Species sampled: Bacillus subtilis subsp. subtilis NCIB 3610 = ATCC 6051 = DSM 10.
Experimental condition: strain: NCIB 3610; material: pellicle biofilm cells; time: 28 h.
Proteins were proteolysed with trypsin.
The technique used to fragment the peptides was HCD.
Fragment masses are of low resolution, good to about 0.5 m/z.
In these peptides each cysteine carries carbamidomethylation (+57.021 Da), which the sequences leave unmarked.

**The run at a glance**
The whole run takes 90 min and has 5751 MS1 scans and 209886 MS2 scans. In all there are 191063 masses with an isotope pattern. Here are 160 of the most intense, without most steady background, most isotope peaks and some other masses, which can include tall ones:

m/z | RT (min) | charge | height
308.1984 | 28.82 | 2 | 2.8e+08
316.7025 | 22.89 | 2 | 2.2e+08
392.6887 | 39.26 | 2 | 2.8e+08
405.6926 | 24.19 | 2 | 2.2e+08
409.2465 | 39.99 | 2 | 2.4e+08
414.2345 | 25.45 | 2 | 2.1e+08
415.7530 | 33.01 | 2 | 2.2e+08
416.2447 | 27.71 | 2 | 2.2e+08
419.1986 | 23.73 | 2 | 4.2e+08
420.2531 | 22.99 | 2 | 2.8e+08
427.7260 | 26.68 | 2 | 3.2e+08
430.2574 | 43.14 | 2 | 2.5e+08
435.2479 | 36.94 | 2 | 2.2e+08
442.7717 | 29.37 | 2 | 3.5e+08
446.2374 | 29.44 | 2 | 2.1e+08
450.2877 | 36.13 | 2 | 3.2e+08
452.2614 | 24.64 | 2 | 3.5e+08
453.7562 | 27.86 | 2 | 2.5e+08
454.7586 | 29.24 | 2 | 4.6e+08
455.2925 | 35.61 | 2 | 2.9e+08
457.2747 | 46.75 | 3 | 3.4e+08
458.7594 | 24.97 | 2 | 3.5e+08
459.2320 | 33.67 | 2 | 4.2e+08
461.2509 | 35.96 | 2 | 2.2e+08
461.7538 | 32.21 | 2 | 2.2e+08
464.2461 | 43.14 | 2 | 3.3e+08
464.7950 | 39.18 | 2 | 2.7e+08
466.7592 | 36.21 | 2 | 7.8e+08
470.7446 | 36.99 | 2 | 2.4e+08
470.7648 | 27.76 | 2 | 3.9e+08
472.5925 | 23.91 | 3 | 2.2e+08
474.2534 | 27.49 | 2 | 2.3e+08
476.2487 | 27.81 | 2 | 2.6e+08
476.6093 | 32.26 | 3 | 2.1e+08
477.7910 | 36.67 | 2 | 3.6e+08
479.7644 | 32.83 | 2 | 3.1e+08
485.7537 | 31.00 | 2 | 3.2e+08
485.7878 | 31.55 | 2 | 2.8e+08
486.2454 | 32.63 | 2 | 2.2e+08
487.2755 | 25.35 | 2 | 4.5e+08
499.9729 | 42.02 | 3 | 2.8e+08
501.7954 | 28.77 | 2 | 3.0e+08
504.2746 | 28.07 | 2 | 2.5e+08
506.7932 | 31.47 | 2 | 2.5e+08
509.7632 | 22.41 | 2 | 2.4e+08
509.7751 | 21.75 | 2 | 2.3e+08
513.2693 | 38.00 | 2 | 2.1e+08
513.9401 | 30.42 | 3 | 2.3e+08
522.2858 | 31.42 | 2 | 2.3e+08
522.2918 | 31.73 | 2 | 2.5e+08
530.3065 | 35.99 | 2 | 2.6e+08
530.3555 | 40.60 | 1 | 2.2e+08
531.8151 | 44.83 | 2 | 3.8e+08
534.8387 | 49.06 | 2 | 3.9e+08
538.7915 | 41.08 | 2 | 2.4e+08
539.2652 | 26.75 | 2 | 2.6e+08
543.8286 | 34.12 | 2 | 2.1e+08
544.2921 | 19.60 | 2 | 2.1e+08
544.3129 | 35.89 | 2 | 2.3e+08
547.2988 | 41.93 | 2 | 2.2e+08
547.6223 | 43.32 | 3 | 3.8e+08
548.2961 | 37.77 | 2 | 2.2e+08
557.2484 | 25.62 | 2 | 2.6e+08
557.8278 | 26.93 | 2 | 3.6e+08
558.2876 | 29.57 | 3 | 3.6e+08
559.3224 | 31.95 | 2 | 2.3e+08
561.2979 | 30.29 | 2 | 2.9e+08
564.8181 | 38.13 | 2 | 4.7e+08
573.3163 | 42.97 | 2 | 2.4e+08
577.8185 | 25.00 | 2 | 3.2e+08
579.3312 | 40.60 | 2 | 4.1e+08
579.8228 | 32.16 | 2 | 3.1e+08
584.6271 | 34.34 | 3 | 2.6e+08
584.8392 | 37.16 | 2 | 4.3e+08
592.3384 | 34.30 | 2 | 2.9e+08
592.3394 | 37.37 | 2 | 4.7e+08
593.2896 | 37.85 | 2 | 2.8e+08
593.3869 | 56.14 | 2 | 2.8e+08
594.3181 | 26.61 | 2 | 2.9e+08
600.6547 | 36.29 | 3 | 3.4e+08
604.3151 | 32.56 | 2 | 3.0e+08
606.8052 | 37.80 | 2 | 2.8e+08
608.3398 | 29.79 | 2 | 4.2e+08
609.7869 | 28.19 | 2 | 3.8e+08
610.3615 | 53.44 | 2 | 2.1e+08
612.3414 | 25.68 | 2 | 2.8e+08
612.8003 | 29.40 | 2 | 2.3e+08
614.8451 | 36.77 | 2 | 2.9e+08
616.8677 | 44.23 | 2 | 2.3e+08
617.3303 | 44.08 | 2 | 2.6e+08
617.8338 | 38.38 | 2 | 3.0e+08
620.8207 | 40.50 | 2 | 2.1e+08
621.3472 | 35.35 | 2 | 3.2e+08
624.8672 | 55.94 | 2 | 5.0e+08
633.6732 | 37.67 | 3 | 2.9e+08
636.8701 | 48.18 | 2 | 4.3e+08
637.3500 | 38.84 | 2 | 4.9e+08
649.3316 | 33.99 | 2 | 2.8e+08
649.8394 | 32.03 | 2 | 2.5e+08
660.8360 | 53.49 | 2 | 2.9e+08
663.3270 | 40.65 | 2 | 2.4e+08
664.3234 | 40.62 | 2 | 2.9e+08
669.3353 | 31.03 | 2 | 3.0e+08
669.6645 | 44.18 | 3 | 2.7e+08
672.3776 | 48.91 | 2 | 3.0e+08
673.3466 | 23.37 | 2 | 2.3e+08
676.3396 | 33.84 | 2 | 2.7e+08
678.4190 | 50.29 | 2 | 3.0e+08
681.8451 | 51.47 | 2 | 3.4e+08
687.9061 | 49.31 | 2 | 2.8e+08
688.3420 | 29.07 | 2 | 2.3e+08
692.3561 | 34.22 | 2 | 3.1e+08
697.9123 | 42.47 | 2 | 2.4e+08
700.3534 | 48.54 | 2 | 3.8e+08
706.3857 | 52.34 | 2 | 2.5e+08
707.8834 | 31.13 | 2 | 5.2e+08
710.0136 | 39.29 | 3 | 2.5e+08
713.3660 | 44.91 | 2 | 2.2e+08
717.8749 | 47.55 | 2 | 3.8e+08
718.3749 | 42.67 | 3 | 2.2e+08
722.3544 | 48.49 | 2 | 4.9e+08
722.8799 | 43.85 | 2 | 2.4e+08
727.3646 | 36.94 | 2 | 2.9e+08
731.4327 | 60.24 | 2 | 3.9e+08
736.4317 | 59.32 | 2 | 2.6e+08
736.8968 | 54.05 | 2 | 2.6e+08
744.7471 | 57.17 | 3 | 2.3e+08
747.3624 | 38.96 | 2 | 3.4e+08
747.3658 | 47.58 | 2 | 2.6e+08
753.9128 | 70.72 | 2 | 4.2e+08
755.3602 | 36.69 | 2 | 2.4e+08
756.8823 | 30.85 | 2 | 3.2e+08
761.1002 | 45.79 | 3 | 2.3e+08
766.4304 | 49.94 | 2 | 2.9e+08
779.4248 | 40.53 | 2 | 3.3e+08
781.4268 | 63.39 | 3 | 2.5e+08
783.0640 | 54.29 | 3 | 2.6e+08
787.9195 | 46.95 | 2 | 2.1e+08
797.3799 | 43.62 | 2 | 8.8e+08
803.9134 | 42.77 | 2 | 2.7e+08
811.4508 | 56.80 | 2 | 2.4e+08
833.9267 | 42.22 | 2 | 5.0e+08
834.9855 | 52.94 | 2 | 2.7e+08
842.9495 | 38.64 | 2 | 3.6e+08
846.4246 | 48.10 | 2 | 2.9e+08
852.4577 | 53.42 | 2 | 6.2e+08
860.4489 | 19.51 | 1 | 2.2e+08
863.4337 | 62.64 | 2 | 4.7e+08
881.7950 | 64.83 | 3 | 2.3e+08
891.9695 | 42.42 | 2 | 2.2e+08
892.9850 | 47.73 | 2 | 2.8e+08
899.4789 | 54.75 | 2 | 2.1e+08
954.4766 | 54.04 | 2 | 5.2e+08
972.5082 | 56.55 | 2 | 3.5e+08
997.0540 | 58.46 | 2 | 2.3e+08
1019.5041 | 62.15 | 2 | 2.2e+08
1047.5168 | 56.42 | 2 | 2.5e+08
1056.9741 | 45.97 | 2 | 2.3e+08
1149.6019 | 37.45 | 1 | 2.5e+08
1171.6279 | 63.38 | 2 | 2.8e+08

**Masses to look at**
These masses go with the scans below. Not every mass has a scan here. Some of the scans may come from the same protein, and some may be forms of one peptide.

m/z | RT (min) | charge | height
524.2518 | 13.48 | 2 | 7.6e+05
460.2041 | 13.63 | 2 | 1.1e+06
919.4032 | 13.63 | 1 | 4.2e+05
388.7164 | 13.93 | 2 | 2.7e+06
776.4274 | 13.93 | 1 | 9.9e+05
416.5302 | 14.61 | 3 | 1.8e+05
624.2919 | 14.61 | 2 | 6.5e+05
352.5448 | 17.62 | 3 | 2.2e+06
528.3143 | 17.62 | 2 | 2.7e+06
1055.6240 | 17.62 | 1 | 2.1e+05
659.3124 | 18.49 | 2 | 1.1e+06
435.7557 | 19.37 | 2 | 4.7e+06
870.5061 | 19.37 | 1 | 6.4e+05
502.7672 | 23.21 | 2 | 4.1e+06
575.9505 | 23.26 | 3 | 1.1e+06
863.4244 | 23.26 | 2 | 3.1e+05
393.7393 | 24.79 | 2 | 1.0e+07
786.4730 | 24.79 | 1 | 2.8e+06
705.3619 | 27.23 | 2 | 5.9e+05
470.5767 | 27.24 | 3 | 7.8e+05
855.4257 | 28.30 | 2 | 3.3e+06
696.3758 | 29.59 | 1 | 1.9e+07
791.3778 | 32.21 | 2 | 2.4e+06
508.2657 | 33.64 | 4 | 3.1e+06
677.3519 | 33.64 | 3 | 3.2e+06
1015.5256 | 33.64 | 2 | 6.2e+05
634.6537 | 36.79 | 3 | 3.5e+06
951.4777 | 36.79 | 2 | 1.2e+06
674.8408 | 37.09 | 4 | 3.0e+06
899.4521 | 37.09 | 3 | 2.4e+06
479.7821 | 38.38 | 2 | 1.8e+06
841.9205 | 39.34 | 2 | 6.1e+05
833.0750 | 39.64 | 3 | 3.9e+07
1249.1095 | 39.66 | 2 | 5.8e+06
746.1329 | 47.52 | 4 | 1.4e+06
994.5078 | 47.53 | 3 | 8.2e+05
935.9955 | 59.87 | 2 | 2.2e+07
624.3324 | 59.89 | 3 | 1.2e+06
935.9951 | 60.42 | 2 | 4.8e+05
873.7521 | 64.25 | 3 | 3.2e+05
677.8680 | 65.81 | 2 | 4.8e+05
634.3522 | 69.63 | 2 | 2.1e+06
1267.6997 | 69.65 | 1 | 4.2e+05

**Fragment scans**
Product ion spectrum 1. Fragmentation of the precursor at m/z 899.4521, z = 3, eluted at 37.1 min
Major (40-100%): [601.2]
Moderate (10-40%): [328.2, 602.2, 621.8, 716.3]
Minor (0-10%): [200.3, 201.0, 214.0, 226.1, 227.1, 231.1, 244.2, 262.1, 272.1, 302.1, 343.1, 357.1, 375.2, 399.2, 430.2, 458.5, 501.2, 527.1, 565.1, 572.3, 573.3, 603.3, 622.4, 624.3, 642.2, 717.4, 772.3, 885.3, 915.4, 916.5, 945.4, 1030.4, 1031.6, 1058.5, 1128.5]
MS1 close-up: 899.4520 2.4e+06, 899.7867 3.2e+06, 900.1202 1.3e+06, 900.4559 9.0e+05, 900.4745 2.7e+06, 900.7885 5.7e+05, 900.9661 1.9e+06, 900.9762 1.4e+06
Peptide: AKTEAAEALENVNLPDDAKDPEISR
Reliability: 99%
Alternatives: none found
Protein: Swarming motility protein SwrC (swrC, O31501)
Fragment assignments: 262.1 is y2; 375.2 is y3; 601.2 is y5; 716.3 is y6; 915.4 is y8; 1030.4 is y9; 573.3 is y10++; 621.8 is y11++; 430.2 is b4; 501.2 is b5; 572.3 is b6; 772.3 is b8; 885.3 is b9; 1128.5 is b11; 357.1 is y3-H2O; 602.2 is y5 M+1; 717.4 is y6 M+1

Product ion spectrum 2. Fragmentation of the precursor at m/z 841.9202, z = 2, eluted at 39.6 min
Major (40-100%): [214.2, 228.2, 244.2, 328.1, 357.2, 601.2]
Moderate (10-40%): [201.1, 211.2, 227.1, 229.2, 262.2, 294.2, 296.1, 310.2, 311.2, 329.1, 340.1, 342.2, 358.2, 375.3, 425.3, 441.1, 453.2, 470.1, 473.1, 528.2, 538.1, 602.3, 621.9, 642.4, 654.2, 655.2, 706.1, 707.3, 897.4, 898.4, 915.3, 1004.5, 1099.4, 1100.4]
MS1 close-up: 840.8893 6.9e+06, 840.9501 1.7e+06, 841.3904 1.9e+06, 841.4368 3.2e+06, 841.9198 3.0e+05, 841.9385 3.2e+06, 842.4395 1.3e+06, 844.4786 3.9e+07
Against scan 1, this peptide measures about 1013.51 Da lighter. The peaks in common include scan 1's y2, y3, y5, y8 and y11++.
Peptide: NVNLPDDAKDPEISR
Reliability: 99%
Alternatives: none found
Protein: Swarming motility protein SwrC (swrC, O31501)
Fragment assignments: 262.2 is y2; 375.3 is y3; 601.2 is y5; 915.3 is y8; 621.9 is y11++; 214.2 is b2; 328.1 is b3; 441.1 is b4; 538.1 is b5; 357.2 is y3-H2O; 897.4 is y8-H2O; 898.4 is y8-NH3; 310.2 is b3-H2O; 311.2 is b3-NH3; 358.2 is y3-H2O M+1; 602.3 is y5 M+1

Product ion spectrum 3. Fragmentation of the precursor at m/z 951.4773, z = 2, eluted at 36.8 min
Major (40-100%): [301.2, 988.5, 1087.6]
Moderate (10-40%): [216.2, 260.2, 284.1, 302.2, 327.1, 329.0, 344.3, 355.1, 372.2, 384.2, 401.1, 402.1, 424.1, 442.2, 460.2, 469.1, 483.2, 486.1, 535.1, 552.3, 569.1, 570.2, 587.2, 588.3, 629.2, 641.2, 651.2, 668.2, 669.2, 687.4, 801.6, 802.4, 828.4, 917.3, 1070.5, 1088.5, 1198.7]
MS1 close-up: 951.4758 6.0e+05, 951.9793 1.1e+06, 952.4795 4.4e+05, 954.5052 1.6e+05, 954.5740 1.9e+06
Peptide: ANDANTVEVADDVKAELK
Reliability: 99%
Alternatives: none found
Protein: Swarming motility protein SwrC (swrC, O31501)
Fragment assignments: 260.2 is y2; 460.2 is y4; 588.3 is y5; 687.4 is y6; 802.4 is y7; 917.3 is y8; 988.5 is y9; 1087.6 is y10; 801.6 is y15++; 301.2 is b3; 486.1 is b5; 587.2 is b6; 442.2 is y4-H2O; 1070.5 is y10-NH3; 284.1 is b3-NH3; 355.1 is b4-NH3; 469.1 is b5-NH3; 569.1 is b6-H2O; 570.2 is b6-NH3; 668.2 is b7-H2O; 669.2 is b7-NH3; 372.2 is b4 or y3-NH3; 1088.5 is y10 M+1

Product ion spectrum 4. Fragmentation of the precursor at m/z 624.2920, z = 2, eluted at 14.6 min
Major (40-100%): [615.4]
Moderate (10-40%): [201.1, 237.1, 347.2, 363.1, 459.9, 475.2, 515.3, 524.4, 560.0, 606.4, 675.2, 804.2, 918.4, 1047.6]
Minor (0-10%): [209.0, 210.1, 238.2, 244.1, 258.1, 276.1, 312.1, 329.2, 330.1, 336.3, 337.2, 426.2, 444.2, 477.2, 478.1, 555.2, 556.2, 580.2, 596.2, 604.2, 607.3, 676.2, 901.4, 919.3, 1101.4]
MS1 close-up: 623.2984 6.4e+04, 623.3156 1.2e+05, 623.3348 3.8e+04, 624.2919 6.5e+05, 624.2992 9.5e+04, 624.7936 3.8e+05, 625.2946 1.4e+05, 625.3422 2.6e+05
Peptide: EAENEAEKAEK
Reliability: 99%
Alternatives: none found
Protein: Swarming motility protein SwrC (swrC, O31501)
Fragment assignments: 276.1 is y2; 347.2 is y3; 475.2 is y4; 604.2 is y5; 675.2 is y6; 804.2 is y7; 918.4 is y8; 459.9 is y8++; 1047.6 is y9; 524.4 is y9++; 560.0 is y10++; 201.1 is b2; 444.2 is b4; 901.4 is b8; 258.1 is y2-H2O; 515.3 is y9-H2O++; 312.1 is b3-H2O; 426.2 is b4-H2O; 555.2 is b5-H2O; 615.4 is precursor-H2O++; 676.2 is y6 M+1; 919.3 is y8 M+1

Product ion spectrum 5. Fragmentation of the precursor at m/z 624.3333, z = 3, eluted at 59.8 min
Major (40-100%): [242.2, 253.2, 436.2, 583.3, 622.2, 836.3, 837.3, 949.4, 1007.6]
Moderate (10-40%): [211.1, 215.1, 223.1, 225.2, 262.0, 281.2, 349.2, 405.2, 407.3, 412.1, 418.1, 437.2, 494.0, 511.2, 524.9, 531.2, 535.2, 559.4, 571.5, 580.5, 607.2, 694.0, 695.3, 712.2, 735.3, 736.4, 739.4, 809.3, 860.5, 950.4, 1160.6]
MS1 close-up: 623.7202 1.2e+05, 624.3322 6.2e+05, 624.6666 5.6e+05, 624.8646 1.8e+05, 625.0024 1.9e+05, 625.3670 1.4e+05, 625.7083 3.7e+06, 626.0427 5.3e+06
Peptide: YSLNSFPILTLSVSSDK
Reliability: 99%
Alternatives: none found
Protein: Swarming motility protein SwrC (swrC, O31501)
Fragment assignments: 262.0 is y2; 349.2 is y3; 436.2 is y4; 535.2 is y5; 622.2 is y6; 735.3 is y7; 836.3 is y8; 949.4 is y9; 580.5 is y11++; 712.2 is b6; 809.3 is b7; 405.2 is b7++; 418.1 is y4-H2O; 695.3 is b6-NH3; 223.1 is a2; 437.2 is y4 M+1; 736.4 is y7 M+1; 837.3 is y8 M+1

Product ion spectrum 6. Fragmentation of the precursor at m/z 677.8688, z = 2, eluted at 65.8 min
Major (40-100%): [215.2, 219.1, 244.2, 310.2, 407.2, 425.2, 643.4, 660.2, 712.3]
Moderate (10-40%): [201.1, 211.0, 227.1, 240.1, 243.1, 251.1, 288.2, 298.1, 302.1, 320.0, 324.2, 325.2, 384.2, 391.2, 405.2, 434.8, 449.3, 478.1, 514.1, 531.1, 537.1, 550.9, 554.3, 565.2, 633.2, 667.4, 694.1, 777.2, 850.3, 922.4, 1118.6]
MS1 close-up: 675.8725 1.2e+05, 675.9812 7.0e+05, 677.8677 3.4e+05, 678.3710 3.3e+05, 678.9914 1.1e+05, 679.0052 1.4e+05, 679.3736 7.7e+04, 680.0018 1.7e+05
Relative to scan 5, this peptide measures about 516.26 Da lighter. The peaks in common include that scan's b6. Moved by the same mass: scan 5's y7 to 219.1 (y2 here), y8 to 320.0 (y3 here).
Peptide: YSLNSFPILTLS
Reliability: 99%
Alternatives: none found
Protein: Swarming motility protein SwrC (swrC, O31501)
Fragment assignments: 219.1 is y2; 320.0 is y3; 643.4 is y6; 251.1 is b2; 478.1 is b4; 565.2 is b5; 712.3 is b6; 922.4 is b8; 302.1 is y3-H2O

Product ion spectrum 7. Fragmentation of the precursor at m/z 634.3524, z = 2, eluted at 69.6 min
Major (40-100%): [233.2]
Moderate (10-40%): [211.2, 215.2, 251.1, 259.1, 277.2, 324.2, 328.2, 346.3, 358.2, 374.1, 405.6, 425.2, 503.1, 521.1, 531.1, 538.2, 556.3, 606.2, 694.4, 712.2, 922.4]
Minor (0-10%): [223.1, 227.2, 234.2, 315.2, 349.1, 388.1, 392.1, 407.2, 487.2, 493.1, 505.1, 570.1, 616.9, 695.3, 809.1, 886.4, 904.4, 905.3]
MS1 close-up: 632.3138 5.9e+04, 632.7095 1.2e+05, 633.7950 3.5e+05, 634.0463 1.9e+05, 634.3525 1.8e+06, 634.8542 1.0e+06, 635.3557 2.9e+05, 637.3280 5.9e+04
Against scan 6, this peptide measures about 87.03 Da lighter. Recurring here: that scan's b2, b6 and b8. Moved by the same mass: scan 6's y3 to 233.2 (y2 here), y6 to 556.3 (y5 here).
Peptide: YSLNSFPILTL
Reliability: 99%
Alternatives: none found
Protein: Swarming motility protein SwrC (swrC, O31501)
Fragment assignments: 233.2 is y2; 346.3 is y3; 556.3 is y5; 251.1 is b2; 712.2 is b6; 809.1 is b7; 922.4 is b8; 215.2 is y2-H2O; 328.2 is y3-H2O; 886.4 is y8-H2O; 694.4 is b6-H2O; 905.3 is b8-NH3; 223.1 is a2; 904.4 is y8 or b8-H2O

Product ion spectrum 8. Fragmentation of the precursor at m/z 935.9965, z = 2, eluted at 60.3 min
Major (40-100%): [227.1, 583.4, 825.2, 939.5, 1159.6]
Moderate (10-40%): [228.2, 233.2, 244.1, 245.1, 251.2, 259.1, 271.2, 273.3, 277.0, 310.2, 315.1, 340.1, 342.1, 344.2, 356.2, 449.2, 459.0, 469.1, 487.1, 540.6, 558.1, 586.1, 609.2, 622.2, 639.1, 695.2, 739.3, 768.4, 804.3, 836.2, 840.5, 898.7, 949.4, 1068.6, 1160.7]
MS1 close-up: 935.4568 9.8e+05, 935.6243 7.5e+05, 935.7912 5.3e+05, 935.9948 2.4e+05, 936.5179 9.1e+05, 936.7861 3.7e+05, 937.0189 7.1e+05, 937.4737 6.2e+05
Same neutral mass as scan 5, at another charge. The peaks in common include that scan's y6, y8 and y9.
Peptide: YSLNSFPILTLSVSSDK
Reliability: 90%
Alternatives: none found
Protein: Swarming motility protein SwrC (swrC, O31501)
Fragment assignments: 622.2 is y6; 836.2 is y8; 949.4 is y9; 1159.6 is y11; 251.2 is b2; 244.1 is y2-H2O; 233.2 is b2-H2O; 695.2 is b6-NH3; 1160.7 is y11 M+1

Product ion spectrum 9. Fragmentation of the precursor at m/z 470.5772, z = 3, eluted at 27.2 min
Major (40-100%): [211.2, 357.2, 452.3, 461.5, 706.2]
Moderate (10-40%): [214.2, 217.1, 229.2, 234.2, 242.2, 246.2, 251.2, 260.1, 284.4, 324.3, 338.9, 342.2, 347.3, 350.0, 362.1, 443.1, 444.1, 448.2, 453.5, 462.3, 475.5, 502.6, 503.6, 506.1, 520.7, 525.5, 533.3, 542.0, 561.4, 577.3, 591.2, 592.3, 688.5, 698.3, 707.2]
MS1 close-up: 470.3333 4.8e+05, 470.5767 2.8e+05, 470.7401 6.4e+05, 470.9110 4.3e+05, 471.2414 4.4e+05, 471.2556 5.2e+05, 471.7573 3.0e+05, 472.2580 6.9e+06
Peptide: LKEYGLDEDTVK
Reliability: 99%
Alternatives: none found
Protein: Swarming motility protein SwrC (swrC, O31501)
Fragment assignments: 246.2 is y2; 347.3 is y3; 706.2 is y6; 520.7 is y9++; 242.2 is b2; 214.2 is a2; 591.2 is y5 or b5; 707.2 is y6 M+1

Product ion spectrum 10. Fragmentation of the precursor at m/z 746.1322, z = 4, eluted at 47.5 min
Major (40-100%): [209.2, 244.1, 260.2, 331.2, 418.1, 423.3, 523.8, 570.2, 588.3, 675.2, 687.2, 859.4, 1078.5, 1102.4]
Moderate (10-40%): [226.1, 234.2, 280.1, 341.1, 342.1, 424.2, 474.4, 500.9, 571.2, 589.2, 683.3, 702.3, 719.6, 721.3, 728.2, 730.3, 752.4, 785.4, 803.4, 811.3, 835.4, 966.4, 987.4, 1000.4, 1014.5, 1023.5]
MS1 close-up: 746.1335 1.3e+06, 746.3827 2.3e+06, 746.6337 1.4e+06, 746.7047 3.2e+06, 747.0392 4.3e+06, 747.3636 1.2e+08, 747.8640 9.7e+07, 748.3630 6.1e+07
Peptide: KHVDTVQYSLGSGSPLAGGDSNGALFYIK
Reliability: 90%
Alternatives: none found
Protein: Swarming motility protein SwrC (swrC, O31501)
Fragment assignments: 260.2 is y2; 423.3 is y3; 570.2 is y4; 683.3 is y5; 811.3 is y7; 730.3 is b14++; 835.4 is b16++; 721.3 is b14-H2O++; 571.2 is y4 M+1

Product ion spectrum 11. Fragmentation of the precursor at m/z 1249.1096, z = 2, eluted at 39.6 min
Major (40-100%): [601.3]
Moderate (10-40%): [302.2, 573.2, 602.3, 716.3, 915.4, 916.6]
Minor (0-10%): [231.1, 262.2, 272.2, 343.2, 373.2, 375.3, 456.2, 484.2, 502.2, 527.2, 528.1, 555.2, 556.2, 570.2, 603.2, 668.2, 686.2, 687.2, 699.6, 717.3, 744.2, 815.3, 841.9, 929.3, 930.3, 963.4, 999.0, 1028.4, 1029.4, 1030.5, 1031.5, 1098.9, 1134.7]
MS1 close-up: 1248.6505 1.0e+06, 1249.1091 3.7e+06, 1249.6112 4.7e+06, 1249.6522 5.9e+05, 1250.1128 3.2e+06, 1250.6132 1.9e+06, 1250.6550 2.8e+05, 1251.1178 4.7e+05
Against scan 1, this peptide measures about 199.13 Da lighter. The peaks in common include scan 1's y2, y3, y5, y6, y8 and y9. Shifted by that mass: that scan's b4 to 231.1 (b2 here), b5 to 302.2 (b3 here), b6 to 373.2 (b4 here), b8 to 573.2 (b6 here), b9 to 686.2 (b7 here).
Peptide: TEAAEALENVNLPDDAKDPEISR
Reliability: 99%
Alternatives: none found
Protein: Swarming motility protein SwrC (swrC, O31501)
Fragment assignments: 262.2 is y2; 375.3 is y3; 601.3 is y5; 716.3 is y6; 915.4 is y8; 1030.5 is y9; 841.9 is y15++; 231.1 is b2; 302.2 is b3; 373.2 is b4; 502.2 is b5; 573.2 is b6; 686.2 is b7; 815.3 is b8; 929.3 is b9; 1028.4 is b10; 484.2 is b5-H2O; 555.2 is b6-H2O; 668.2 is b7-H2O; 602.3 is y5 M+1; 687.2 is b7 M+1; 717.3 is y6 M+1; 1031.5 is y9 M+1

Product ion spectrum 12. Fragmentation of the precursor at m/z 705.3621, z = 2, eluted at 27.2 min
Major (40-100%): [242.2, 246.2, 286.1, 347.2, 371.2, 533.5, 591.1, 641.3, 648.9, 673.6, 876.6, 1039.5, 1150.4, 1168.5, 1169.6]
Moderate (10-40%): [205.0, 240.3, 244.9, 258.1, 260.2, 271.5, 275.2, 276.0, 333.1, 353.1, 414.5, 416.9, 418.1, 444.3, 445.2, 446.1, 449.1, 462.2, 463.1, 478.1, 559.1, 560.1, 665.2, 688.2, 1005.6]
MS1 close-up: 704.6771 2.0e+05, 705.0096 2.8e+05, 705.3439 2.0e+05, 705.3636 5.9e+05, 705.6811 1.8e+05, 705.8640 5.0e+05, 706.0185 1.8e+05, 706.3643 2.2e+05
The same neutral mass as scan 9, in a different charge state and at about the same time. Recurring here: that scan's b2, y2 and y3.
Peptide: LKEYGLDEDTVK
Reliability: 99%
Alternatives: none found
Protein: Swarming motility protein SwrC (swrC, O31501)
Fragment assignments: 246.2 is y2; 347.2 is y3; 462.2 is y4; 1039.5 is y9; 1168.5 is y10; 648.9 is y11++; 242.2 is b2; 371.2 is b3; 445.2 is y4-NH3; 353.1 is b3-H2O; 591.1 is y5 or b5; 1169.6 is y10 M+1

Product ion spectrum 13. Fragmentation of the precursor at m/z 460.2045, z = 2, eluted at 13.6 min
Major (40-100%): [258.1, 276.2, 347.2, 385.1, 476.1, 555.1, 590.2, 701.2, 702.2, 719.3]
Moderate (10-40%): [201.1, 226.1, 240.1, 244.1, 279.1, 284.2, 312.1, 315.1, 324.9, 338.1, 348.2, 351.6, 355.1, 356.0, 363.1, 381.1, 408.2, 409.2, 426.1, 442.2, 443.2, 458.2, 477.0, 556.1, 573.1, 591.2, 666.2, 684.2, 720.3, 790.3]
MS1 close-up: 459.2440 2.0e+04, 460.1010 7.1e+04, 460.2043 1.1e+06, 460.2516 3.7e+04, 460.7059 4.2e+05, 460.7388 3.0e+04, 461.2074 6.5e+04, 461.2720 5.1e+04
Against scan 4, this peptide measures about 328.18 Da lighter. Shared peaks include scan 4's b2, y2 and y3. Moved by the same mass: that scan's b8 to 573.1 (b5 here), y7 to 476.1 (y4 here), y8 to 590.2 (y5 here), y9 to 719.3 (y6 here).
Peptide: EAENEAEK
Reliability: 99%
Alternatives: none found
Protein: Swarming motility protein SwrC (swrC, O31501)
Fragment assignments: 276.2 is y2; 347.2 is y3; 476.1 is y4; 590.2 is y5; 719.3 is y6; 790.3 is y7; 201.1 is b2; 573.1 is b5; 312.1 is b3-H2O; 426.1 is b4-H2O; 477.0 is y4 M+1; 591.2 is y5 M+1; 720.3 is y6 M+1

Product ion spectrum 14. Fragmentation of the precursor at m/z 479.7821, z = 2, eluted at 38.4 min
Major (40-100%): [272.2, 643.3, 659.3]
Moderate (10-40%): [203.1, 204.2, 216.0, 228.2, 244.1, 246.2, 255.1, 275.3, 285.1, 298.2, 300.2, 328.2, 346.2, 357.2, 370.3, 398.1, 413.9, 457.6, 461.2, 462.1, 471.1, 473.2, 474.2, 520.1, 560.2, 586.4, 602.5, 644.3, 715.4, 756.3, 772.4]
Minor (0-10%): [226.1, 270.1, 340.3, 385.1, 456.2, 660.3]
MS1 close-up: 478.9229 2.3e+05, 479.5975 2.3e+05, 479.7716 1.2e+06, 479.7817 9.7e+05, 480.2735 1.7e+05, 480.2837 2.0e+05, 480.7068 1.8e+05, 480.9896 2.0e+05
Peptide: DSIGINIVK
Reliability: 99%
Alternatives: none found
Protein: Swarming motility protein SwrC (swrC, O31501)
Fragment assignments: 246.2 is y2; 473.2 is y4; 586.4 is y5; 643.3 is y6; 756.3 is y7; 203.1 is b2; 228.2 is y2-H2O; 456.2 is y4-NH3; 298.2 is b3-H2O; 471.1 is precursor-H2O++; 644.3 is y6 M+1

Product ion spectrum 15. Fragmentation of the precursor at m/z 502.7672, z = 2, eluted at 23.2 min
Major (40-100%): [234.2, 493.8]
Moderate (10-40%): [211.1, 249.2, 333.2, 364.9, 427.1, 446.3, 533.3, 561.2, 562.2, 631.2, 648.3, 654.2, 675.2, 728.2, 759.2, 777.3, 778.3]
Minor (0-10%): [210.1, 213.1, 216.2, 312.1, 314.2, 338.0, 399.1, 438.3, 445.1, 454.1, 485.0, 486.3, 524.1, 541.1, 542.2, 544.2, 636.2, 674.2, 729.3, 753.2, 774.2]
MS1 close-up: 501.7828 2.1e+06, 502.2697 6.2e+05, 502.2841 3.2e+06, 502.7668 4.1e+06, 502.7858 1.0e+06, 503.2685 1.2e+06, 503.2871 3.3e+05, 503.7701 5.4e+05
Peptide: QVEDSLVSK
Reliability: 99%
Alternatives: none found
Protein: Swarming motility protein SwrC (swrC, O31501)
Fragment assignments: 234.2 is y2; 333.2 is y3; 446.3 is y4; 533.3 is y5; 648.3 is y6; 777.3 is y7; 631.2 is y6-NH3; 210.1 is b2-H2O; 211.1 is b2-NH3; 454.1 is b4-H2O; 541.1 is b5-H2O; 654.2 is b6-H2O; 753.2 is b7-H2O; 493.8 is precursor-H2O++; 778.3 is y7 M+1

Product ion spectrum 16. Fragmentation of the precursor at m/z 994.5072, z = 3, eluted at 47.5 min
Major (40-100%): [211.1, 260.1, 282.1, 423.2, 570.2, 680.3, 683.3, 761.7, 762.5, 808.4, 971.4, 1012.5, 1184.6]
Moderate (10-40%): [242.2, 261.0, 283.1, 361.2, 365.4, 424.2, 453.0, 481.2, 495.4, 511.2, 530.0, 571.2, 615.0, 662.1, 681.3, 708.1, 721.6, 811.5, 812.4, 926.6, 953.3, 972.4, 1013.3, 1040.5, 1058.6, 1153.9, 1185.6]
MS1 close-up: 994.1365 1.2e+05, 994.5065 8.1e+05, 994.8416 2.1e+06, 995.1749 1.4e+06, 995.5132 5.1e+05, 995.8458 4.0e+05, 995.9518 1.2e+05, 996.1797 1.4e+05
Same neutral mass as scan 10, at another charge and at about the same time. The peaks in common include that scan's y2, y3, y4, y5 and y7.
Peptide: KHVDTVQYSLGSGSPLAGGDSNGALFYIK
Reliability: 99%
Alternatives: none found
Protein: Swarming motility protein SwrC (swrC, O31501)
Fragment assignments: 260.1 is y2; 423.2 is y3; 570.2 is y4; 683.3 is y5; 811.5 is y7; 1012.5 is y9; 1184.6 is y11; 761.7 is y15++; 680.3 is b6; 808.4 is b7; 971.4 is b8; 1058.6 is b9; 615.0 is b11++; 242.2 is y2-H2O; 1040.5 is b9-H2O; 953.3 is y20-H2O++ or b8-H2O; 571.2 is y4 M+1; 681.3 is b6 M+1; 1013.3 is y9 M+1; 1185.6 is y11 M+1

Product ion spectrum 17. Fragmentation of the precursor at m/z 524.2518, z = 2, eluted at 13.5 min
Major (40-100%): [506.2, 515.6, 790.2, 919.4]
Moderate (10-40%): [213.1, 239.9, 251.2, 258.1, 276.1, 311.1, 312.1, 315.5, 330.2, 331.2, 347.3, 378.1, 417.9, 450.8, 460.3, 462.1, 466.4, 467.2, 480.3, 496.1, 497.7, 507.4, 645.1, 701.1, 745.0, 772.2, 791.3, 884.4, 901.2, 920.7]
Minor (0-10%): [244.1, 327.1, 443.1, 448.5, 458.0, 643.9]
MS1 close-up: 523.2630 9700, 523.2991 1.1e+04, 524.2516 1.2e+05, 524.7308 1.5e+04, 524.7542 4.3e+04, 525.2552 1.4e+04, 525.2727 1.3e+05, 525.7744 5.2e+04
Against scan 13, this peptide measures about 128.09 Da heavier. Shared peaks include scan 13's y2, y3 and y7. Shifted by that mass: scan 13's b5 to 701.1 (b6 here).
Peptide: KEAENEAEK
Reliability: 99%
Alternatives: none found
Protein: Swarming motility protein SwrC (swrC, O31501)
Fragment assignments: 276.1 is y2; 347.3 is y3; 790.2 is y7; 919.4 is y8; 460.3 is y8++; 258.1 is b2; 458.0 is b4; 701.1 is b6; 772.2 is b7; 901.2 is b8; 330.2 is y3-NH3; 239.9 is b2-H2O; 311.1 is b3-H2O; 312.1 is b3-NH3; 884.4 is b8-NH3; 515.6 is precursor-H2O++; 791.3 is y7 M+1

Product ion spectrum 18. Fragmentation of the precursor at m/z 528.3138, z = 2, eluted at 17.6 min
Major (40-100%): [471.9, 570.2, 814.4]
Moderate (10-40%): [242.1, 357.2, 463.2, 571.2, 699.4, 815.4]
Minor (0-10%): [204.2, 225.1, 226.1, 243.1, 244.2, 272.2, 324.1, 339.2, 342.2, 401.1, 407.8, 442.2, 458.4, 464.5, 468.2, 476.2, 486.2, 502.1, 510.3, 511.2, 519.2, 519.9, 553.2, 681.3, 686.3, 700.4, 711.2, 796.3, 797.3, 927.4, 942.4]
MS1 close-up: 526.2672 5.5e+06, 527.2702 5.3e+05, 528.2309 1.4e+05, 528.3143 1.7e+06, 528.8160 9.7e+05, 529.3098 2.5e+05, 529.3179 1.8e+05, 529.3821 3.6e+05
Peptide: LKDEPLRGK
Reliability: 99%
Alternatives: none found
Protein: Swarming motility protein SwrC (swrC, O31501)
Fragment assignments: 204.2 is y2; 570.2 is y5; 699.4 is y6; 814.4 is y7; 407.8 is y7++; 942.4 is y8; 471.9 is y8++; 242.1 is b2; 357.2 is b3; 486.2 is b4; 342.2 is y3-H2O; 553.2 is y5-NH3; 681.3 is y6-H2O; 796.3 is y7-H2O; 797.3 is y7-NH3; 225.1 is b2-NH3; 339.2 is b3-H2O; 468.2 is b4-H2O; 463.2 is y8-H2O++ or y8-NH3++; 519.2 is precursor-H2O++; 571.2 is y5 M+1; 700.4 is y6 M+1; 815.4 is y7 M+1

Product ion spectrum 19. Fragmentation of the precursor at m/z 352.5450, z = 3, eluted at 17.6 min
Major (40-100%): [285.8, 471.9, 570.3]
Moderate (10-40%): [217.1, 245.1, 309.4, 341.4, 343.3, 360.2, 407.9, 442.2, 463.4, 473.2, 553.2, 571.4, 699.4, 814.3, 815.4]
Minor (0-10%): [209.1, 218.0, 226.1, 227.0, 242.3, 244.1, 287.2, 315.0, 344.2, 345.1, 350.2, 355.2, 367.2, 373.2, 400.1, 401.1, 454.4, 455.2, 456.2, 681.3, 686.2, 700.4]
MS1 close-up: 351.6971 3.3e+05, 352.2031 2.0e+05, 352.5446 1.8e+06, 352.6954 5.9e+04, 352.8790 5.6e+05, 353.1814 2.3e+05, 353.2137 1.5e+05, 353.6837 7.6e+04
Same neutral mass as scan 18, in a different charge state and at about the same time. Shared peaks include that scan's b2, y5, y6, y7, y7++ and y8++.
Peptide: LKDEPLRGK
Reliability: 99%
Alternatives: none found
Protein: Swarming motility protein SwrC (swrC, O31501)
Fragment assignments: 360.2 is y3; 473.2 is y4; 570.3 is y5; 285.8 is y5++; 699.4 is y6; 350.2 is y6++; 814.3 is y7; 407.9 is y7++; 471.9 is y8++; 242.3 is b2; 455.2 is b8++; 553.2 is y5-NH3; 571.4 is y5 M+1; 700.4 is y6 M+1; 815.4 is y7 M+1

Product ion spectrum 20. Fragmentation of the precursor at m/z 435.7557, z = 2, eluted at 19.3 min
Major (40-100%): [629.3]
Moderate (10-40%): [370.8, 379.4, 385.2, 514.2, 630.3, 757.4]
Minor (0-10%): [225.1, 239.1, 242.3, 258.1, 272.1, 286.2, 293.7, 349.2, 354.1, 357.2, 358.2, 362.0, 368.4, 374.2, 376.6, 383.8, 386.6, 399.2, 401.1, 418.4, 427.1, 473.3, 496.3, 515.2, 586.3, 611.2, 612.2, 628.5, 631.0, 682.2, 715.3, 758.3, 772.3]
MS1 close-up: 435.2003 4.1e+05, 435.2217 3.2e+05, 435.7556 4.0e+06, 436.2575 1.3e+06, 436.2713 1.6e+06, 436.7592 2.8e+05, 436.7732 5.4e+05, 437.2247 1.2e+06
Relative to scan 18, the neutral mass is about 185.12 Da lighter. The peaks in common include scan 18's b2 and b3. Shifted by that mass, divided by the ion's charge: scan 18's y5 to 385.2 (y3 here), y6 to 514.2 (y4 here), y7 to 629.3 (y5 here), y8 to 757.4 (y6 here), y8++ to 379.4 (y6++ here).
Peptide: LKDEPLR
Reliability: 98%
Alternatives: none found
Protein: Swarming motility protein SwrC (swrC, O31501)
Fragment assignments: 385.2 is y3; 514.2 is y4; 629.3 is y5; 757.4 is y6; 379.4 is y6++; 242.3 is b2; 357.2 is b3; 496.3 is y4-H2O; 611.2 is y5-H2O; 225.1 is b2-NH3; 515.2 is y4 M+1; 630.3 is y5 M+1; 758.3 is y6 M+1

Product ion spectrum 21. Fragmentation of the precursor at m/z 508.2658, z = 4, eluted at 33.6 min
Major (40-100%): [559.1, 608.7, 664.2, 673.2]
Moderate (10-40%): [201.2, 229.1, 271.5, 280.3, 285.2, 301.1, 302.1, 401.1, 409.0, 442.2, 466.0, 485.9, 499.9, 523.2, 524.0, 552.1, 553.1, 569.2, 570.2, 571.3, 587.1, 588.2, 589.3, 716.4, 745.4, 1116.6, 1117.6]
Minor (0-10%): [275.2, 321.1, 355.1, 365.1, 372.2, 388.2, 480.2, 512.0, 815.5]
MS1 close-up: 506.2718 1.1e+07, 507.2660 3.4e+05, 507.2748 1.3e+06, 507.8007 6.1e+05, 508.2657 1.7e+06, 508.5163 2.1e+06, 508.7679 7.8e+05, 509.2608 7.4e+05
Against scan 3, the neutral mass is about 128.09 Da heavier. The peaks in common include that scan's b3, b5 and b6. Shifted by that mass: scan 3's y2 to 388.2 (y3 here), y5 to 716.4 (y6 here), y6 to 815.5 (y7 here), y9 to 1116.6 (y10 here).
Peptide: ANDANTVEVADDVKAELKK
Reliability: 99%
Alternatives: none found
Protein: Swarming motility protein SwrC (swrC, O31501)
Fragment assignments: 275.2 is y2; 388.2 is y3; 716.4 is y6; 815.5 is y7; 466.0 is y8++; 523.2 is y9++; 1116.6 is y10; 559.1 is y10++; 673.2 is y12++; 301.1 is b3; 372.2 is b4; 485.9 is b5; 587.1 is b6; 355.1 is b4-NH3; 569.2 is b6-H2O; 570.2 is b6-NH3; 608.7 is y11++ or b12++; 571.3 is b6-NH3 M+1; 1117.6 is y10 M+1

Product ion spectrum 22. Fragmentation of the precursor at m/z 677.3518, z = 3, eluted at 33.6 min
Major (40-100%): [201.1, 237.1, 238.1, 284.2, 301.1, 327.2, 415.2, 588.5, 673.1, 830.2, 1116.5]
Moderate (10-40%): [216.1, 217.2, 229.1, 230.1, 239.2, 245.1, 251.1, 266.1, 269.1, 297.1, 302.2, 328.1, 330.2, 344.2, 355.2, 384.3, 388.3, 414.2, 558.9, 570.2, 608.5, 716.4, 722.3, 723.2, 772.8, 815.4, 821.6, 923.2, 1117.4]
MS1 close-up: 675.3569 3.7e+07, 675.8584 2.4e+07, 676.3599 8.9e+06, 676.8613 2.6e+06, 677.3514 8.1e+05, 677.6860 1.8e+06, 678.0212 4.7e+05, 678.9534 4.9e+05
Same neutral mass as scan 21, at another charge and at about the same time. Shared peaks include scan 21's b3, y3, y6, y10, y10++ and y12++.
Peptide: ANDANTVEVADDVKAELKK
Reliability: 99%
Alternatives: none found
Protein: Swarming motility protein SwrC (swrC, O31501)
Fragment assignments: 388.3 is y3; 588.5 is y5; 716.4 is y6; 1116.5 is y10; 558.9 is y10++; 673.1 is y12++; 772.8 is y14++; 830.2 is y15++; 923.2 is y17++; 301.1 is b3; 355.2 is b4-NH3; 570.2 is b6-NH3; 608.5 is y11++ or b12++; 722.3 is y13++ or b14++; 815.4 is y7 or b8; 1117.4 is y10 M+1

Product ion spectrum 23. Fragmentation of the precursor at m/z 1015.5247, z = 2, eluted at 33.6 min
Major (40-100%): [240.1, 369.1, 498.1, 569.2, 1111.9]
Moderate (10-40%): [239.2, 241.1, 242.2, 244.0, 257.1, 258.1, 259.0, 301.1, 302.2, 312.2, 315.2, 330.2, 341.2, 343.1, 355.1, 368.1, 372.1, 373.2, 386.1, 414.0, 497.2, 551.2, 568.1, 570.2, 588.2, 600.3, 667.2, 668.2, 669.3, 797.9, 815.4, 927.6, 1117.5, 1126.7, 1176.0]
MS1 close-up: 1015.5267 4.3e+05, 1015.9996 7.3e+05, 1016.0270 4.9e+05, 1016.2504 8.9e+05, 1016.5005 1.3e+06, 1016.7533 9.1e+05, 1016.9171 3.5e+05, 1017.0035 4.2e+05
Peptide: ANDANTVEVADDVKAELKK
Reliability: 60%
Alternatives: none of these - 40%
Protein: Swarming motility protein SwrC (swrC, O31501), if the peptide is right
Fragment assignments: 588.2 is y5; 301.1 is b3; 372.1 is b4; 257.1 is y2-H2O; 355.1 is b4-NH3; 569.2 is b6-H2O; 669.3 is b7-NH3; 815.4 is b8 or y7

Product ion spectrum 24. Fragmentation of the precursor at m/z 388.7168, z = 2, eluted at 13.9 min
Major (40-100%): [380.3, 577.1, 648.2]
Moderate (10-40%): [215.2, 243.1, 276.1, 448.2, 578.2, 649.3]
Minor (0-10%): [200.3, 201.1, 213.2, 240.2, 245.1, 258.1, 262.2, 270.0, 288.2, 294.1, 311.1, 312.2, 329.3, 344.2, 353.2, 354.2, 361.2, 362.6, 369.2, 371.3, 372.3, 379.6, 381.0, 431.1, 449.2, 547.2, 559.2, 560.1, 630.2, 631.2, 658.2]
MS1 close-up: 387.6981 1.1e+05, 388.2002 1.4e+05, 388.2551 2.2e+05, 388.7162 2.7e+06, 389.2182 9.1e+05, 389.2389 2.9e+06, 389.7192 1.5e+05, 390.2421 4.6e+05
Peptide: KAESVSR
Reliability: 99%
Alternatives: none found
Protein: Swarming motility protein SwrC (swrC, O31501)
Fragment assignments: 262.2 is y2; 361.2 is y3; 448.2 is y4; 577.1 is y5; 648.2 is y6; 329.3 is b3; 258.1 is b5++; 245.1 is y2-NH3; 559.2 is y5-H2O; 630.2 is y6-H2O; 311.1 is b3-H2O; 449.2 is y4 M+1; 560.1 is y5-H2O M+1; 578.2 is y5 M+1; 631.2 is y6-H2O M+1; 649.3 is y6 M+1

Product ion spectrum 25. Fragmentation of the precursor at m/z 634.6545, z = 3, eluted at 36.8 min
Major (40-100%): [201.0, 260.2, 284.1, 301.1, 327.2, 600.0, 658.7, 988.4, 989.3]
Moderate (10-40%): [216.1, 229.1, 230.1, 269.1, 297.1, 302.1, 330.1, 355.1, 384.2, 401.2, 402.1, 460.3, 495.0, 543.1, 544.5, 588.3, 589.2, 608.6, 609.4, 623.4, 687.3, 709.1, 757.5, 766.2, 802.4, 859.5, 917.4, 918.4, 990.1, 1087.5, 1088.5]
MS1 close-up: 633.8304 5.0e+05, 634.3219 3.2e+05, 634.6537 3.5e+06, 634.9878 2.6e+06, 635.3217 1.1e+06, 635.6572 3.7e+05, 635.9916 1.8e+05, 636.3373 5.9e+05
Same neutral mass as scan 3, at another charge and at about the same time. The peaks in common include scan 3's y2, y4, y5, y6, y7, y8, y9 and y10.
Peptide: ANDANTVEVADDVKAELK
Reliability: 99%
Alternatives: none found
Protein: Swarming motility protein SwrC (swrC, O31501)
Fragment assignments: 260.2 is y2; 460.3 is y4; 588.3 is y5; 687.3 is y6; 802.4 is y7; 402.1 is y7++; 917.4 is y8; 988.4 is y9; 495.0 is y9++; 1087.5 is y10; 544.5 is y10++; 658.7 is y12++; 709.1 is y13++; 766.2 is y14++; 301.1 is b3; 757.5 is b15++; 355.1 is b4-NH3; 608.6 is b12++ or y11++; 989.3 is y9 M+1

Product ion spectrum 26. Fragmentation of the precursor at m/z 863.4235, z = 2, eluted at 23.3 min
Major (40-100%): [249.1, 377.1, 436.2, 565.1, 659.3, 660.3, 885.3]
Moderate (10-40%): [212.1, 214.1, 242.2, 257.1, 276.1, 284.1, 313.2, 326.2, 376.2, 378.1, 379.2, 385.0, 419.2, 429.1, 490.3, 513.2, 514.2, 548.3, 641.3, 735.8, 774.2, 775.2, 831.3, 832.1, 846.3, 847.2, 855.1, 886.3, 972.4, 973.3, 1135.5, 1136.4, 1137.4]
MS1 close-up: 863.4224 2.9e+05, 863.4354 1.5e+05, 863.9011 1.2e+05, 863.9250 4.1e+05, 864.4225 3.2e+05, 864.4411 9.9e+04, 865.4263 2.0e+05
Peptide: TM[Oxidation]QLTYSPEPGETKK
Reliability: 50%
Alternatives: TM[Oxidation]QITYSPEPGETKK - 50%
The sequence fits with Ile and with Leu.
Protein: Swarming motility protein SwrC (swrC, O31501)
Fragment assignments (best match): 376.2 is y3; 659.3 is y6; 885.3 is y8; 972.4 is y9; 1135.5 is y10; 249.1 is b2; 377.1 is b3; 490.3 is b4; 257.1 is y2-H2O; 641.3 is y6-H2O; 378.1 is b3 M+1; 660.3 is y6 M+1; 886.3 is y8 M+1; 1136.4 is y10 M+1

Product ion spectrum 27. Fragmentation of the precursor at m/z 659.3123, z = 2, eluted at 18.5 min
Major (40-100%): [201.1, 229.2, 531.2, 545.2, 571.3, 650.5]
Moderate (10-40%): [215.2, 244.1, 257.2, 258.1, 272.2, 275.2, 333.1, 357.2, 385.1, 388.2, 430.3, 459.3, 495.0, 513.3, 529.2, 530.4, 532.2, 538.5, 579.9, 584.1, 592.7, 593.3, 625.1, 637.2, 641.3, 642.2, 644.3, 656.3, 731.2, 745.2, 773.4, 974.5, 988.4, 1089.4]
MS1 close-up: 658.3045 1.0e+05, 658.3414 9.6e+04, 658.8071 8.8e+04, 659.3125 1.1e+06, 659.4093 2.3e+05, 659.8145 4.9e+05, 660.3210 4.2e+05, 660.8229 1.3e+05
Relative to scan 4, the neutral mass is about 70.04 Da heavier. The peaks in common include that scan's b2. Shifted by that mass, divided by the ion's charge: that scan's y4 to 545.2, y6 to 745.2, y8 to 988.4, y8++ to 495.0.
Peptide: EAENEAEK[Butyryl]AEK
Reliability: 75%
Alternatives: EAENEAEKAEK[Butyryl] - 10%; none of these - 15%
Too few site-determining ions to place the modification firmly.
Protein: Swarming motility protein SwrC (swrC, O31501)
Fragment assignments (best match): 545.2 is y4; 745.2 is y6; 988.4 is y8; 495.0 is y8++; 201.1 is b2; 644.3 is b6; 773.4 is b7; 258.1 is y2-H2O; 656.3 is y5-H2O; 650.5 is precursor-H2O++

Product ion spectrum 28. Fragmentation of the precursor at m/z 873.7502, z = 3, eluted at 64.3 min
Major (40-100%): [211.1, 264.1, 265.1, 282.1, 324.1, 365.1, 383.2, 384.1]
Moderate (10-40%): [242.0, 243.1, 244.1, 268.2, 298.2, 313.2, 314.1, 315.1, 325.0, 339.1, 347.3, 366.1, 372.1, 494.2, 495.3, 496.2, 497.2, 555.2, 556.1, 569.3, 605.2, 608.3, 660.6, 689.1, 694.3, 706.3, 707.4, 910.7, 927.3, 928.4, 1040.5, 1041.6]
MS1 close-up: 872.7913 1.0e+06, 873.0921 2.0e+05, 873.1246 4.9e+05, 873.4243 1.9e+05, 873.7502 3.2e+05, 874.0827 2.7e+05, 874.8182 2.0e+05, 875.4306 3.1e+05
Peptide: GFNYSATLDMAEPITQSVDTMLSK
Reliability: 60%
Alternatives: none of these - 40%
Protein: Swarming motility protein SwrC (swrC, O31501), if the peptide is right
Fragment assignments: 347.3 is y3; 694.3 is y6; 555.2 is y10++; 660.6 is y12++; 569.3 is b5

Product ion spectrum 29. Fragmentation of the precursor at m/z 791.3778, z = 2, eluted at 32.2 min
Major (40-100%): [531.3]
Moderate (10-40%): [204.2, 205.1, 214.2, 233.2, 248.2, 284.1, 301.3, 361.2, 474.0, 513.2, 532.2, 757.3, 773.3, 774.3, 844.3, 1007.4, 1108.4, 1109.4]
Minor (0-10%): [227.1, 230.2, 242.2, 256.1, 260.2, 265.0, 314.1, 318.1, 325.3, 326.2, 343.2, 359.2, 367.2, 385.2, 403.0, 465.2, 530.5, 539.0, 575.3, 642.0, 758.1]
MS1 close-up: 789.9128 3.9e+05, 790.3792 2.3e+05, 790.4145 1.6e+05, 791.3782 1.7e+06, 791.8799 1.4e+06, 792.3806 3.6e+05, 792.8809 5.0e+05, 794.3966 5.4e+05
Peptide: TMQLTYSPEPGETK
Reliability: 50%
Alternatives: TMQITYSPEPGETK - 50%
The sequence fits with Ile and with Leu.
Protein: Swarming motility protein SwrC (swrC, O31501)
Fragment assignments (best match): 248.2 is y2; 531.3 is y5; 757.3 is y7; 844.3 is y8; 1007.4 is y9; 1108.4 is y10; 233.2 is b2; 361.2 is b3; 474.0 is b4; 575.3 is b5; 230.2 is y2-H2O; 359.2 is y3-H2O; 513.2 is y5-H2O; 343.2 is b3-H2O; 205.1 is a2; 532.2 is y5 M+1; 758.1 is y7 M+1; 1109.4 is y10 M+1

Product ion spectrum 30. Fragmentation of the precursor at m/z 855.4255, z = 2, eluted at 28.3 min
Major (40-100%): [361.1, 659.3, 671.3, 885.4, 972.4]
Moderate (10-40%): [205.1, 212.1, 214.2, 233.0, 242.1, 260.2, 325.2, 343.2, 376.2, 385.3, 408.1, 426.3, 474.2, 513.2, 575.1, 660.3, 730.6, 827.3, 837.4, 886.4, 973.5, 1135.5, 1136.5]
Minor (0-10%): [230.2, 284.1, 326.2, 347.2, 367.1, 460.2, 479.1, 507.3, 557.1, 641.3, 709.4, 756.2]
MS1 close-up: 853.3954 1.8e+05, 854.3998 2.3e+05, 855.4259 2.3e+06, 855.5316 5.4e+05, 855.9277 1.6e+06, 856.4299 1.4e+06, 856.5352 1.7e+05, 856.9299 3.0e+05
Peptide: TMQLTYSPEPGETKK
Reliability: 50%
Alternatives: TMQITYSPEPGETKK - 50%
The sequence fits with Ile and with Leu.
Protein: Swarming motility protein SwrC (swrC, O31501)
Fragment assignments (best match): 376.2 is y3; 659.3 is y6; 885.4 is y8; 972.4 is y9; 1135.5 is y10; 233.0 is b2; 361.1 is b3; 474.2 is b4; 575.1 is b5; 641.3 is y6-H2O; 343.2 is b3-H2O; 557.1 is b5-H2O; 205.1 is a2; 660.3 is y6 M+1; 886.4 is y8 M+1; 973.5 is y9 M+1; 1136.5 is y10 M+1

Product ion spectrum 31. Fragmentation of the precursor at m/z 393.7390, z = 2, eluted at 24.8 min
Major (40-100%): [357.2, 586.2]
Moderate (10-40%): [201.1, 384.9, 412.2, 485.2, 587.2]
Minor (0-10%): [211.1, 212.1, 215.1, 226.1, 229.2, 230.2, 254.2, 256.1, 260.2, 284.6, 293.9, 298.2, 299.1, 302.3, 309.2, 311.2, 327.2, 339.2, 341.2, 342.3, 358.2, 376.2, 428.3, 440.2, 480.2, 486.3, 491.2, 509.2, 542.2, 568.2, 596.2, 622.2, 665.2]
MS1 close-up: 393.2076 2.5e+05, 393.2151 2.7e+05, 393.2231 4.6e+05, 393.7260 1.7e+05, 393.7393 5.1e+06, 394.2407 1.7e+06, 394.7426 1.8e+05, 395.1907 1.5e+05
Peptide: SLTGAPIK
Reliability: 99%
Alternatives: none found
Protein: Swarming motility protein SwrC (swrC, O31501)
Fragment assignments: 260.2 is y2; 357.2 is y3; 428.3 is y4; 485.2 is y5; 586.2 is y6; 201.1 is b2; 302.3 is b3; 339.2 is y3-H2O; 341.2 is b4-H2O; 412.2 is b5-H2O; 509.2 is b6-H2O; 384.9 is precursor-H2O++; 358.2 is y3 M+1; 486.3 is y5 M+1; 587.2 is y6 M+1

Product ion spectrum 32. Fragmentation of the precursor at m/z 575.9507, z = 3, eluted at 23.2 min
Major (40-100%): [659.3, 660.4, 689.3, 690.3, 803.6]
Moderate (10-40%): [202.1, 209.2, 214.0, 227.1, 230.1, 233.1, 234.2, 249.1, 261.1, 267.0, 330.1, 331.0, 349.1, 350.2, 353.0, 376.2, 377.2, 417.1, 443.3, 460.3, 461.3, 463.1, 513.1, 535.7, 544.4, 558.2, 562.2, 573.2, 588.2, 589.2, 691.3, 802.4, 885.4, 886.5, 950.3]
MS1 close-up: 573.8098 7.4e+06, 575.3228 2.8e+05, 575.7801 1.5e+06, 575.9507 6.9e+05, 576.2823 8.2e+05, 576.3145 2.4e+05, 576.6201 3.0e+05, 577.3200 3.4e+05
Peptide: TM[Oxidation]QLTYSPEPGETKK
Reliability: 45%
Alternatives: TM[Oxidation]QITYSPEPGETKK - 45%
The sequence fits with Ile and with Leu.
Protein: Swarming motility protein SwrC (swrC, O31501)
Fragment assignments (best match): 376.2 is y3; 562.2 is y5; 659.3 is y6; 330.1 is y6++; 885.4 is y8; 443.3 is y8++; 249.1 is b2; 377.2 is b3; 544.4 is y5-H2O; 573.2 is b5-H2O; 349.1 is a3; 660.4 is y6 M+1

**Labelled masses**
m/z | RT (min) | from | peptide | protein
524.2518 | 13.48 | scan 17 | KEAENEAEK | swrC
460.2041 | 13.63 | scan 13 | EAENEAEK | swrC
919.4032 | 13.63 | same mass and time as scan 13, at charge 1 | EAENEAEK | swrC
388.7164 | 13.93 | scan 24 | KAESVSR | swrC
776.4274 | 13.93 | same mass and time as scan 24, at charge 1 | KAESVSR | swrC
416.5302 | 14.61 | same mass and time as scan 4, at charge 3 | EAENEAEKAEK | swrC
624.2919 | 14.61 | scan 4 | EAENEAEKAEK | swrC
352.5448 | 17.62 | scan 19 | LKDEPLRGK | swrC
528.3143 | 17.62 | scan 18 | LKDEPLRGK | swrC
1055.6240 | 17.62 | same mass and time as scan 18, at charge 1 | LKDEPLRGK | swrC
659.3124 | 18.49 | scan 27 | EAENEAEK[Butyryl]AEK (site uncertain) | swrC
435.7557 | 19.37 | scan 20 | LKDEPLR | swrC
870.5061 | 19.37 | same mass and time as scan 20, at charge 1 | LKDEPLR | swrC
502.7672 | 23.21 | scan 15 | QVEDSLVSK | swrC
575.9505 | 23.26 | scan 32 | TM[Oxidation]QLTYSPEPGETKK (I or L uncertain) | swrC
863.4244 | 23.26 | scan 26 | TM[Oxidation]QLTYSPEPGETKK (I or L uncertain) | swrC
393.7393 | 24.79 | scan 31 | SLTGAPIK | swrC
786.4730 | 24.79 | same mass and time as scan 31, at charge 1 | SLTGAPIK | swrC
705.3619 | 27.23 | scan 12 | LKEYGLDEDTVK | swrC
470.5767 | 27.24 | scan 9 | LKEYGLDEDTVK | swrC
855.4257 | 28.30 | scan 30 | TMQLTYSPEPGETKK (I or L uncertain) | swrC
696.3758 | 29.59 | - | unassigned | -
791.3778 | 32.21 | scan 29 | TMQLTYSPEPGETK (I or L uncertain) | swrC
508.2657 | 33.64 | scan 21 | ANDANTVEVADDVKAELKK | swrC
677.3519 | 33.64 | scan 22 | ANDANTVEVADDVKAELKK | swrC
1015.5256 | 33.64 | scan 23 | ANDANTVEVADDVKAELKK (uncertain) | swrC, if the peptide is right
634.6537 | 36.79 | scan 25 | ANDANTVEVADDVKAELK | swrC
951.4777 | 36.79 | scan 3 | ANDANTVEVADDVKAELK | swrC
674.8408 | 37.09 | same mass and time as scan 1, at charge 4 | AKTEAAEALENVNLPDDAKDPEISR | swrC
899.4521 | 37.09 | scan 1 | AKTEAAEALENVNLPDDAKDPEISR | swrC
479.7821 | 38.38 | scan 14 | DSIGINIVK | swrC
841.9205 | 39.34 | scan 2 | NVNLPDDAKDPEISR | swrC
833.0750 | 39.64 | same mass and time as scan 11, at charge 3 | TEAAEALENVNLPDDAKDPEISR | swrC
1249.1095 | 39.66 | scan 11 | TEAAEALENVNLPDDAKDPEISR | swrC
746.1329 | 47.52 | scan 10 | KHVDTVQYSLGSGSPLAGGDSNGALFYIK | swrC
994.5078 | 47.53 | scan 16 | KHVDTVQYSLGSGSPLAGGDSNGALFYIK | swrC
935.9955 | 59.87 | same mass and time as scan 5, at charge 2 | YSLNSFPILTLSVSSDK | swrC
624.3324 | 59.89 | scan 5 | YSLNSFPILTLSVSSDK | swrC
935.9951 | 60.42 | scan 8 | YSLNSFPILTLSVSSDK | swrC
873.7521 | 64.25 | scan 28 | GFNYSATLDMAEPITQSVDTMLSK (uncertain) | swrC, if the peptide is right
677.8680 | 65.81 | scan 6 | YSLNSFPILTLS | swrC
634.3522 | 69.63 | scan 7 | YSLNSFPILTL | swrC
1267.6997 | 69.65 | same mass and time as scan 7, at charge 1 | YSLNSFPILTL | swrC

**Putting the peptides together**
- Scans 1, 2, 3, 4, 5, 6, 7, 8, 9, 10, 11, 12, 13, 14, 15, 16, 17, 18, 19, 20, 21, 22, 24, 25, 26, 27, 29, 30, 31 and 32: 21 peptides of Swarming motility protein SwrC (swrC, O31501). These scans cover residues 105-146, 155-163, 192-203, 301-307, 312-339, 448-456, 528-535, 592-617 and 623-651 of its 1052 residues. Scans 23 and 28 may belong here too.